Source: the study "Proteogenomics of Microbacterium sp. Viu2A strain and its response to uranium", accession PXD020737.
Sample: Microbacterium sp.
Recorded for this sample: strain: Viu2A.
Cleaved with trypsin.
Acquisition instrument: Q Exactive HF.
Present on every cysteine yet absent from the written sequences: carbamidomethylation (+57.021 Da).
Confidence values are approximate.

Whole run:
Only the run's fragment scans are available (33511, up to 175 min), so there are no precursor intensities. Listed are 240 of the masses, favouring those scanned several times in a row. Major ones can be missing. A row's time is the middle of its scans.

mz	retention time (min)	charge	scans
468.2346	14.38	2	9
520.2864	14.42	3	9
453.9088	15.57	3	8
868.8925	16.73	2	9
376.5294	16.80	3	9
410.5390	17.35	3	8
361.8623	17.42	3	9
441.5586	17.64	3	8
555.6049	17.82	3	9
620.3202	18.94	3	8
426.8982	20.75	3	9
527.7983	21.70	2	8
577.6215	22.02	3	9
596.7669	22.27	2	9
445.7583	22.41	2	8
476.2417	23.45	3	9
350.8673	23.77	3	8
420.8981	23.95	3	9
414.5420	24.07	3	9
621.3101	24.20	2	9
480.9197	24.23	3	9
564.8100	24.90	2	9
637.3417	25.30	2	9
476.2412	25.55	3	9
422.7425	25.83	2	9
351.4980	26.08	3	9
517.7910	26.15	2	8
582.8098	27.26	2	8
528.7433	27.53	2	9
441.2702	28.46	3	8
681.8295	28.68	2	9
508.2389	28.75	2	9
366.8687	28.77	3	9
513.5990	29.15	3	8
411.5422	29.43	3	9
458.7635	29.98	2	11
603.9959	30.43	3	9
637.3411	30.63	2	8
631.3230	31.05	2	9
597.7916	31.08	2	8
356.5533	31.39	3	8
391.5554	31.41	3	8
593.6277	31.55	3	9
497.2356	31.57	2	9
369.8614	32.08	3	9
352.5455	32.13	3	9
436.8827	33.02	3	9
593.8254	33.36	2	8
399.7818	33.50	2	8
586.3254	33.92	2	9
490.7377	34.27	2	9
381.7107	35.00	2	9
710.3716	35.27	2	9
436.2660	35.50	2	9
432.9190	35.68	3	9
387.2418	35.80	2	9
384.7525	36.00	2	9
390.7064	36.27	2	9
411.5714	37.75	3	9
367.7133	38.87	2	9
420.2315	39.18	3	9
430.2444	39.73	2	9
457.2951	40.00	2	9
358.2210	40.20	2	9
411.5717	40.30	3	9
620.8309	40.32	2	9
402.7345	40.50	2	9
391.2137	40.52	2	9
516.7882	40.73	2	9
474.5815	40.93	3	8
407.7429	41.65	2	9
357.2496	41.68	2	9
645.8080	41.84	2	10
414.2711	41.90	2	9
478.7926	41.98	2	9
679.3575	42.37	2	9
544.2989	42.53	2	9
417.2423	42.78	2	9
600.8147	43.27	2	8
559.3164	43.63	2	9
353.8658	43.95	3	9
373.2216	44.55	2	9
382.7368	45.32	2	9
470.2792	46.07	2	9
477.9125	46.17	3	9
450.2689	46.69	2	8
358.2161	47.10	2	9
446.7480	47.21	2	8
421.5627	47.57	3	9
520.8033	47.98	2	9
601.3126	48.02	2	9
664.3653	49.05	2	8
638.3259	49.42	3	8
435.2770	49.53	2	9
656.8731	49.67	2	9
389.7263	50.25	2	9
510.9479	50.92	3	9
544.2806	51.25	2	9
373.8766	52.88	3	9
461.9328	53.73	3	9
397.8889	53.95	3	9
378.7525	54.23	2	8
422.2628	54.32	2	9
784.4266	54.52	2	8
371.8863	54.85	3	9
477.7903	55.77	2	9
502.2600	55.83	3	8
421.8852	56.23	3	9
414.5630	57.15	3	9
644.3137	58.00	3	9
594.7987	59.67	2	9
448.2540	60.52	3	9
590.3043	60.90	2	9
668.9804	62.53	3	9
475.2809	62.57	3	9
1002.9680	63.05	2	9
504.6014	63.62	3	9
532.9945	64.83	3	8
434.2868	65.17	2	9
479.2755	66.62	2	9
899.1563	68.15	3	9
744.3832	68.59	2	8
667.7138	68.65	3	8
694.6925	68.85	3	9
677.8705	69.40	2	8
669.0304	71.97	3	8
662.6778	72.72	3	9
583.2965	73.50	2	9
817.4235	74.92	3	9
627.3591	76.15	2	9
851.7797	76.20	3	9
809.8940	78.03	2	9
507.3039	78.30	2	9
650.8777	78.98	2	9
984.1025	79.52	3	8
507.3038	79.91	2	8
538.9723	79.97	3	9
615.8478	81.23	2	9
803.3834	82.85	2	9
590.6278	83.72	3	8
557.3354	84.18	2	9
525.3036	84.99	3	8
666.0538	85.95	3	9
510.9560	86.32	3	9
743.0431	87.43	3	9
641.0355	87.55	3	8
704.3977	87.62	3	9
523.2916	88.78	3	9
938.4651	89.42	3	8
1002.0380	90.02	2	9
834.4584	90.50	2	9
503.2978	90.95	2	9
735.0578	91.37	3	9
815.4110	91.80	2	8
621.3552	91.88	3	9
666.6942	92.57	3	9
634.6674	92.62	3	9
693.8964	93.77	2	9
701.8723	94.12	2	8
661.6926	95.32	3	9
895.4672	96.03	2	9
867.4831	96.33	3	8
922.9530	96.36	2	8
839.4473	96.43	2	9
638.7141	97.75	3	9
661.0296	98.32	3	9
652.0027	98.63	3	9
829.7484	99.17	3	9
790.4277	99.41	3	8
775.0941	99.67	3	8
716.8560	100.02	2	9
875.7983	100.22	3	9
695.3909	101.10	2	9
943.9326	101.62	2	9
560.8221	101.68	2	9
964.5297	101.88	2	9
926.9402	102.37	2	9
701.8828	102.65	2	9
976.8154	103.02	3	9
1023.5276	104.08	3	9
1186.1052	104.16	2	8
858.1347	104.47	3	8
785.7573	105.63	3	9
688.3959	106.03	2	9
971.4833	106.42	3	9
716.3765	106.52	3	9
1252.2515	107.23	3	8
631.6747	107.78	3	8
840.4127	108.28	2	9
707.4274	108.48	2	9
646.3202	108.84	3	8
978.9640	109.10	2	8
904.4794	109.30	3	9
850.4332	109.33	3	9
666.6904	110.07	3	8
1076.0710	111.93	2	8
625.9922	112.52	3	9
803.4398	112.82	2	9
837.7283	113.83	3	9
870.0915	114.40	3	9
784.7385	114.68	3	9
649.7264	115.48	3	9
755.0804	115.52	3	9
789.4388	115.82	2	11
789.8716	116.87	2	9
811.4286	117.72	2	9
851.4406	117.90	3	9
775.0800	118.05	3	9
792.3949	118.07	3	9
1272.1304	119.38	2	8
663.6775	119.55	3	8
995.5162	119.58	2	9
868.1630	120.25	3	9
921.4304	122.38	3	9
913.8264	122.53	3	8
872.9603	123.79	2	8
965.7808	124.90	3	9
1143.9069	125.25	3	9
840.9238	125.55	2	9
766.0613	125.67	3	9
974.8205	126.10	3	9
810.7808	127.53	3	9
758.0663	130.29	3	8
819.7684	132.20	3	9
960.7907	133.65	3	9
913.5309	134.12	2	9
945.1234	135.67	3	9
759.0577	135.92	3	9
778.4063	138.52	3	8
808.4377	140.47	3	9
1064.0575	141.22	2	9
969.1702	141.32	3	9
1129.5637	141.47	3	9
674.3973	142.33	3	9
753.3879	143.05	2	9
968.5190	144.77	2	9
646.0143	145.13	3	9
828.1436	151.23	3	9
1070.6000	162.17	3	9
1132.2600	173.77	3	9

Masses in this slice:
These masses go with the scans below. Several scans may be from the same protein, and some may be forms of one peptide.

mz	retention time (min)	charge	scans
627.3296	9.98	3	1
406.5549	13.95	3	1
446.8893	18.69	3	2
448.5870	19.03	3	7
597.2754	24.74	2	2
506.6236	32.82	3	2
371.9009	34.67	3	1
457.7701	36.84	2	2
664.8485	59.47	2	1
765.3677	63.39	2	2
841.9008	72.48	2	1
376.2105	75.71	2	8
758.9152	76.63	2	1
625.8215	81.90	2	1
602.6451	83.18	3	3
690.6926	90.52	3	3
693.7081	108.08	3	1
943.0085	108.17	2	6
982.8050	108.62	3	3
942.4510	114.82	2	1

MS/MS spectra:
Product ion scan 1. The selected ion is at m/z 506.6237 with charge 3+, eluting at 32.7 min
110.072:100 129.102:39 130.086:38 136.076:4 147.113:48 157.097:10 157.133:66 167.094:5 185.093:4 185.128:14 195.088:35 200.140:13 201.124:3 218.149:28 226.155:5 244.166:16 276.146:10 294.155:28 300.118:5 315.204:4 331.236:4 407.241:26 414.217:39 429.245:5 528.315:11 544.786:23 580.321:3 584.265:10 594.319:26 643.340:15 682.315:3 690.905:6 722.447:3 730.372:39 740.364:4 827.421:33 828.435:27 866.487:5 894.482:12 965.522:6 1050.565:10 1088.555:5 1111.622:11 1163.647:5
Best match: HGVIPNREGQVLAK
Probability correct: 0.99
Also possible: n/a
From: ferredoxin--NADP(+) reductase (PWF71_13845, A0AAJ5SKX8, Microbacterium maritypicum)
Assigned peaks: 110.072 [Imm-H], 129.102 [y(1)-18], 130.086 [y(1)-17], 147.113 [y(1)], 157.097 [GV internal], 167.094 [a(2)], 195.088 [b(2)], 200.140 [y(2)-18], 201.124 [y(2)-17], 218.149 [y(2)], 276.146 [b(3)-18], 294.155 [b(3)], 331.236 [y(3)], 407.241 [b(4)], 544.786 [b(10)(2+)], 594.319 [b(11)(2+)], 690.905 [y(13)(2+)], 1088.555 [b(10)], 1111.622 [y(10)]
Apparently also in the isolation window: ALPSDVNAPK, charge 2, m/z 506.28; its peaks: 185.128 [b(2)], 244.166 [y(2)], 315.204 [y(3)], 429.245 [y(4)], 528.315 [y(5)], 643.340 [y(6)], 730.372 [y(7)]

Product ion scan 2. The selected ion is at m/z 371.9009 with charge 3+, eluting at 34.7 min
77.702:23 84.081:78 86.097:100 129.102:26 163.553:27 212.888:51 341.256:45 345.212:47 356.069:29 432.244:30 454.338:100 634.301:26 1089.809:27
Best match: KLVIVESPTK
Probability correct: 0.90
Also possible: n/a
From: DNA topoisomerase 1 (topA_1, A0A4Y4B4J7, Microbacterium maritypicum)
Assigned peaks: 84.081 [Imm-K-17], 86.097 [Imm-L/I], 129.102 [y(1)-18], 341.256 [b(3)], 345.212 [y(3)], 432.244 [y(4)], 454.338 [b(4)]

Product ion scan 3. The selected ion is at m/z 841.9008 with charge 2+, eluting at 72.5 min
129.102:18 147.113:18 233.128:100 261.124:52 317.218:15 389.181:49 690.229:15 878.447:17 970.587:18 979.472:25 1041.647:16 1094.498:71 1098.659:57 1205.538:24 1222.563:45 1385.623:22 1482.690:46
Best match: VTPYQDTTDMVDAVK
Probability correct: 0.99
Also possible: n/a
From: ABC transporter permease subunit (F6W70_11665, A0AAD3X0I1, Microbacterium maritypicum)
Assigned peaks: 129.102 [y(1)-18], 147.113 [y(1)], 233.128 [PY-28 internal], 261.124 [PY internal], 317.218 [y(3)], 389.181 [PYQ internal], 979.472 [y(9)], 1094.498 [y(10)], 1205.538 [y(11)-17], 1222.563 [y(11)], 1385.623 [y(12)], 1482.690 [y(13)]

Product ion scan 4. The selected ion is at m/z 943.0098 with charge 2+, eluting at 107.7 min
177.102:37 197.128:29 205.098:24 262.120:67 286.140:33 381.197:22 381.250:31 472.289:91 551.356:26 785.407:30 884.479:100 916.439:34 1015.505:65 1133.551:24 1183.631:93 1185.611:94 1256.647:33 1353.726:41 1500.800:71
Best match: VGEVFGIDAIVTPDPVTR
Probability correct: 0.90
Also possible: n/a
From: ABC transporter (MLI01_24840, A0A4Y4B9W0, Microbacterium maritypicum)
Assigned peaks: 177.102 [FG-28 internal], 197.128 [PV internal], 205.098 [FG internal], 286.140 [b(3)], 472.289 [y(4)], 785.407 [y(7)], 884.479 [y(8)], 1183.631 [y(11)], 1353.726 [y(13)], 1500.800 [y(14)]
Apparently also in the isolation window: YGVPVLAGIVADTPEEVR, charge 2, m/z 943.01; its peaks: 916.439 [y(8)], 1015.505 [y(9)], 1185.611 [y(11)], 1256.647 [y(12)]

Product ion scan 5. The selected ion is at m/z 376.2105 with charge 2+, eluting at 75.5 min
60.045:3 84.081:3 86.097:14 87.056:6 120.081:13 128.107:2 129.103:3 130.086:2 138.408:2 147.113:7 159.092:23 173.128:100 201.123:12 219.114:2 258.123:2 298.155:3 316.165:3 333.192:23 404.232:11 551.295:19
Best match: not identified

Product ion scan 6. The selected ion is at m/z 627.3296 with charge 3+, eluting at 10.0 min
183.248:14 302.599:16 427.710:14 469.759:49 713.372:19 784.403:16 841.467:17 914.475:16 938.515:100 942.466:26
Best match: ETRPAASASAPQGRPAQGK
Probability correct: 0.60
Also possible: other, probability 0.40
From: Probable dual-specificity RNA methyltransferase RlmN (rlmN, A0A4Y4BAH4, Microbacterium maritypicum), if the peptide is right
Assigned peaks: 427.710 [b(9)-17(2+)], 469.759 [y(9)(2+)], 713.372 [b(7)], 784.403 [b(8)], 841.467 [y(8)], 914.475 [a(10)], 938.515 [y(9)], 942.466 [b(10)]

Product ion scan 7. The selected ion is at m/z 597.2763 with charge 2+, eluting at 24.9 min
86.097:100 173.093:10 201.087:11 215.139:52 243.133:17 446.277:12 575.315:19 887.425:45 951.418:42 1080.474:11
Best match: IEDNM(ox)ESIAR
Probability correct: 0.90
Also possible: n/a
From: Ribonucleoside-diphosphate reductase (nrdE, A0AAJ5VEI5, Microbacterium maritypicum)
Assigned peaks: 86.097 [Imm-L/I], 215.139 [a(2)], 243.133 [b(2)], 446.277 [y(4)], 575.315 [y(5)], 887.425 [y(8)-64], 951.418 [y(8)], 1080.474 [y(9)]

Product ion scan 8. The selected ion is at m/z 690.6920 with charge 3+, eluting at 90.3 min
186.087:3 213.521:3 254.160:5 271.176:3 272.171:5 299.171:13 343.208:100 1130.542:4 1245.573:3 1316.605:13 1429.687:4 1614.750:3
Best match: IGQIADFERDGSLLPDPRA
Probability correct: 0.60
Also possible: other, probability 0.40
From: Ribose-5-phosphate isomerase (NMQ05_09360, A0ACD4B1J0, Microbacterium maritypicum), if the peptide is right
Assigned peaks: 186.087 [GQ internal], 254.160 [PR internal], 271.176 [a(3)], 299.171 [b(3)], 343.208 [y(3)]

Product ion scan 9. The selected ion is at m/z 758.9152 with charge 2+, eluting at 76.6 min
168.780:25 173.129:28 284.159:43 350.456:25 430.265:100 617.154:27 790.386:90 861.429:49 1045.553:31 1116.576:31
Best match: STLVAALAGSTDPSVK
Probability correct: 0.90
Also possible: n/a
From: ATP-binding cassette domain-containing protein (NMQ05_07975, A0ACD4BA43, Microbacterium maritypicum)
Assigned peaks: 284.159 [b(3)-18], 430.265 [y(4)], 790.386 [y(8)], 861.429 [y(9)], 1045.553 [y(11)], 1116.576 [y(12)]

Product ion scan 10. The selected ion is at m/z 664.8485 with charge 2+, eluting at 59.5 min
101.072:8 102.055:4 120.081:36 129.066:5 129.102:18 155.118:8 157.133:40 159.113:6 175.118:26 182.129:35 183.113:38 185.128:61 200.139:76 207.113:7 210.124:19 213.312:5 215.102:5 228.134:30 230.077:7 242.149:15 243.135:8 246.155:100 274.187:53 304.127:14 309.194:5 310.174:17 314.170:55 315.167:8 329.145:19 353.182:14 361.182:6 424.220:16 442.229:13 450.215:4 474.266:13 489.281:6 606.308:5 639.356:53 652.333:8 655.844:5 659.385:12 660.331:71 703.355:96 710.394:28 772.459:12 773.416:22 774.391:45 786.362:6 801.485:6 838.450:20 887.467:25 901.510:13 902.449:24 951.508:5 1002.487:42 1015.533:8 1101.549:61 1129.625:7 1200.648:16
Best match: QVVDNLGEIDAR
Probability correct: 0.90
Also possible: n/a
From: DNA topoisomerase 1 (topA_1, A0A4Y4B4J7, Microbacterium maritypicum)
Assigned peaks: 101.072 [a(1)], 102.055 [Imm-E], 175.118 [y(1)], 200.139 [a(2)], 210.124 [b(2)-18], 215.102 [VD internal], 228.134 [b(2)], 230.077 [DN internal], 243.135 [EI internal], 246.155 [y(2)], 309.194 [b(3)-18], 310.174 [b(3)-17], 329.145 [VDN internal], 361.182 [y(3)], 424.220 [b(4)-18], 442.229 [b(4)], 474.266 [y(4)], 652.333 [b(6)-17], 655.844 [prec-18(2+)], 660.331 [y(6)], 773.416 [y(7)], 1002.487 [y(9)], 1101.549 [y(10)]
Apparently also in the isolation window: ALELQAPGVM(ox)QR, charge 2, m/z 664.85; its peaks: 185.128 [b(2)], 314.170 [b(3)], 450.215 [y(3)], 703.355 [y(6)], 774.391 [y(7)], 902.449 [y(8)], 1015.533 [y(9)]

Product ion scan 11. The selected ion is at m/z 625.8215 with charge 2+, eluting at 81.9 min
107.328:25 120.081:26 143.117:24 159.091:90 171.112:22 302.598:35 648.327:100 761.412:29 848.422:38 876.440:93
Best match: LGGFDLSTVEGR
Probability correct: 0.90
Also possible: n/a
From: DNA primase (dnaG, A0ACD4BBE6, Microbacterium maritypicum)
Assigned peaks: 120.081 [Imm-F], 143.117 [a(2)], 171.112 [b(2)], 648.327 [y(6)], 761.412 [y(7)], 876.440 [y(8)]

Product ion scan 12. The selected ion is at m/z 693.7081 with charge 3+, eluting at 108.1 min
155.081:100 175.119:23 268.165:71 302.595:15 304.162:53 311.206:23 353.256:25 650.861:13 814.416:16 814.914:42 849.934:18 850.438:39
Best match: GPLIAPDDVREVITGIEER
Probability correct: 0.90
Also possible: n/a
From: pyridoxal kinase (pdxY, A0AAJ6ARE8, Microbacterium maritypicum)
Assigned peaks: 155.081 [b(2)], 175.119 [y(1)], 268.165 [b(3)], 304.162 [y(2)], 650.861 [y(11)(2+)], 814.416 [y(14)(2+)], 849.934 [y(15)(2+)]

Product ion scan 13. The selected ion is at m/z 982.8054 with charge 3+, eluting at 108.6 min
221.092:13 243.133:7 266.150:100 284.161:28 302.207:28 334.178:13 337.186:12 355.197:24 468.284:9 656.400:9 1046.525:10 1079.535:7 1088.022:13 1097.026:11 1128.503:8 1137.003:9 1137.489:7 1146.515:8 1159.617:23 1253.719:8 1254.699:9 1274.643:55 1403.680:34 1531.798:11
Best match: no confident match

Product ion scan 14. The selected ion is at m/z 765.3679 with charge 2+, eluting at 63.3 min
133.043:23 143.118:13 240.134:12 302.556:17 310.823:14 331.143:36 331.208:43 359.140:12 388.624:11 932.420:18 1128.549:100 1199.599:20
Best match: AVCAPVEEIDDGVR
Probability correct: 0.90
Also possible: n/a
From: Peptide deformylase (def_1, A0A4Y4B7N2, Microbacterium maritypicum)
Assigned peaks: 133.043 [Imm-C(cam)], 143.118 [a(2)], 331.143 [b(3)], 331.208 [y(3)], 932.420 [y(8)], 1128.549 [y(10)], 1199.599 [y(11)]

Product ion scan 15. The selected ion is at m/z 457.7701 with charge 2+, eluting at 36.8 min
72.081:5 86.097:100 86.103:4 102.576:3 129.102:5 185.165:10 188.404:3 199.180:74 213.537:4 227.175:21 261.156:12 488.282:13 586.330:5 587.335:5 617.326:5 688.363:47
Best match: LIAEGGLGGK
Probability correct: 0.90
Also possible: n/a
From: Probable dual-specificity RNA methyltransferase RlmN (rlmN, A0A4Y4BAH4, Microbacterium maritypicum)
Assigned peaks: 86.097 [Imm-L/I], 129.102 [y(1)-18], 199.180 [a(2)], 227.175 [b(2)], 261.156 [y(3)], 488.282 [y(6)], 617.326 [y(7)], 688.363 [y(8)]

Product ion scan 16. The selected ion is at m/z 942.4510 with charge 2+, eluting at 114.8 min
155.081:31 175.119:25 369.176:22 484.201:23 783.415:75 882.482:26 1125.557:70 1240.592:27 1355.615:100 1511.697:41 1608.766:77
Best match: GAFPGVDDNEVYNFLAR
Probability correct: 0.99
Also possible: n/a
From: Helix-turn-helix domain-containing protein (NMQ05_12465, A0ACD4B2Q4, Microbacterium maritypicum)
Assigned peaks: 155.081 [PG internal], 175.119 [y(1)], 369.176 [PGVD internal], 484.201 [PGVDD internal], 783.415 [y(6)], 882.482 [y(7)], 1125.557 [y(9)], 1240.592 [y(10)], 1355.615 [y(11)], 1511.697 [y(13)], 1608.766 [y(14)]

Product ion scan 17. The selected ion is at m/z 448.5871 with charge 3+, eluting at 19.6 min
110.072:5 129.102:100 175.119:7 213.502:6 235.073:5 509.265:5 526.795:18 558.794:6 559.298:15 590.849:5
Best match: VKVVPRDEM(ox)VR
Probability correct: 0.90
Also possible: n/a
From: ferredoxin--NADP(+) reductase (PWF71_13845, A0AAJ5SKX8, Microbacterium maritypicum)
Assigned peaks: 175.119 [y(1)], 509.265 [y(8)(2+)], 526.795 [y(9)-64(2+)], 558.794 [y(9)(2+)]

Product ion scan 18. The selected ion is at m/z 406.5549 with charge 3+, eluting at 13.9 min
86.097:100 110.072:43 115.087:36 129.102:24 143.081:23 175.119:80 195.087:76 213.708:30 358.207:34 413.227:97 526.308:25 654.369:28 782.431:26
Best match: AAGHVQGALTHR
Probability correct: 0.99
Also possible: n/a
From: Helix-turn-helix domain-containing protein (NMQ05_12465, A0ACD4B2Q4, Microbacterium maritypicum)
Assigned peaks: 86.097 [Imm-L/I], 110.072 [Imm-H], 115.087 [a(2)], 143.081 [b(2)], 175.119 [y(1)], 195.087 [GH internal], 413.227 [y(3)], 526.308 [y(4)], 654.369 [y(6)], 782.431 [y(7)]

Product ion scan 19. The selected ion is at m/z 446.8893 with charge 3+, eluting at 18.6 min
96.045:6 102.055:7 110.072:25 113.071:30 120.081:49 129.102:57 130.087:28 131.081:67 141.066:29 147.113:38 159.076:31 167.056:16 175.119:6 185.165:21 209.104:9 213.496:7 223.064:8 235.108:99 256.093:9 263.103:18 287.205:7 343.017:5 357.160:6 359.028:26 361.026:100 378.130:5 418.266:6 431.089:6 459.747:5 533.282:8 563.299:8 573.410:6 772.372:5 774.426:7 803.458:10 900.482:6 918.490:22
Best match: GTDFDDDGKLKK
Probability correct: 0.99
Also possible: n/a
From: DNA topoisomerase 1 (topA_1, A0A4Y4B4J7, Microbacterium maritypicum)
Assigned peaks: 120.081 [Imm-F], 129.102 [y(1)-18], 130.087 [y(1)-17], 131.081 [a(2)], 141.066 [b(2)-18], 147.113 [y(1)], 159.076 [b(2)], 256.093 [b(3)-18], 287.205 [y(5)(2+)], 378.130 [DFD internal], 459.747 [y(8)(2+)], 533.282 [y(9)(2+)], 573.410 [y(5)], 803.458 [y(7)], 900.482 [y(8)-18], 918.490 [y(8)]

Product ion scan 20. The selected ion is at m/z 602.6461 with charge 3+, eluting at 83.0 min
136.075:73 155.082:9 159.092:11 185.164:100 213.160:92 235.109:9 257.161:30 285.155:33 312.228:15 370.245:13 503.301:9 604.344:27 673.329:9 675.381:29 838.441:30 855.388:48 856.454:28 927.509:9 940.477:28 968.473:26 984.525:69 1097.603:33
Best match: DSNERVPGIYATGWIK
Probability correct: 0.90
Also possible: n/a
From: ferredoxin--NADP(+) reductase (PWF71_13845, A0AAJ5SKX8, Microbacterium maritypicum)
Assigned peaks: 136.075 [Imm-Y], 159.092 [Imm-W], 503.301 [y(4)], 604.344 [y(5)], 675.381 [y(6)], 838.441 [y(7)], 855.388 [b(8)], 940.477 [a(9)], 968.473 [b(9)]

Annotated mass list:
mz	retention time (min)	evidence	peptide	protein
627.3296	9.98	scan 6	ETRPAASASAPQGRPAQGK (uncertain)	rlmN, if the peptide is right
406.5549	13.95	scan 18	AAGHVQGALTHR	Helix-turn-helix domain-containing protein (A0ACD4B2Q4)
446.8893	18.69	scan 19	GTDFDDDGKLKK	DNA topoisomerase 1 (A0A4Y4B4J7)
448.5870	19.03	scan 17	VKVVPRDEM(ox)VR	ferredoxin--NADP(+) reductase (A0AAJ5SKX8)
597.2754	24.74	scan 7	IEDNM(ox)ESIAR	nrdE
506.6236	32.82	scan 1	HGVIPNREGQVLAK	ferredoxin--NADP(+) reductase (A0AAJ5SKX8)
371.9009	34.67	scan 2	KLVIVESPTK	DNA topoisomerase 1 (A0A4Y4B4J7)
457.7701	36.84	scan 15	LIAEGGLGGK	rlmN
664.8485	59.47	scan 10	QVVDNLGEIDAR	DNA topoisomerase 1 (A0A4Y4B4J7)
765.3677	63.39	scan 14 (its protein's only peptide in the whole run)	AVCAPVEEIDDGVR	Peptide deformylase (A0A4Y4B7N2) (rests on one peptide)
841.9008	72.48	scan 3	VTPYQDTTDMVDAVK	ABC transporter permease subunit (A0AAD3X0I1)
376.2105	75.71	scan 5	unknown	-
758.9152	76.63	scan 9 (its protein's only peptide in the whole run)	STLVAALAGSTDPSVK	ATP-binding cassette domain-containing protein (A0ACD4BA43) (rests on one peptide)
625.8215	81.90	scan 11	LGGFDLSTVEGR	dnaG
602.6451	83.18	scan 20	DSNERVPGIYATGWIK	ferredoxin--NADP(+) reductase (A0AAJ5SKX8)
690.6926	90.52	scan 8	IGQIADFERDGSLLPDPRA (uncertain)	Ribose-5-phosphate isomerase (A0ACD4B1J0), if the peptide is right
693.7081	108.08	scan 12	GPLIAPDDVREVITGIEER	pdxY
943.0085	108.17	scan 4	VGEVFGIDAIVTPDPVTR	ABC transporter (A0A4Y4B9W0)
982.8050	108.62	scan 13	unknown	-
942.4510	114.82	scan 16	GAFPGVDDNEVYNFLAR	Helix-turn-helix domain-containing protein (A0ACD4B2Q4)

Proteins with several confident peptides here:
- Scans 1, 17 and 20: 3 peptides of ferredoxin--NADP(+) reductase (PWF71_13845, A0AAJ5SKX8, Microbacterium maritypicum). These scans cover residues 338-367 and 442-452 of its 457 residues.
- Scans 2, 10 and 19: 3 peptides of DNA topoisomerase 1 (topA_1, A0A4Y4B4J7, Microbacterium maritypicum). These scans cover residues 6-15, 232-243 and 593-604 of its 953 residues.
- Scans 16 and 18: 2 peptides of Helix-turn-helix domain-containing protein (NMQ05_12465, A0ACD4B2Q4, Microbacterium maritypicum). These scans cover residues 168-179 and 460-476 of its 480 residues.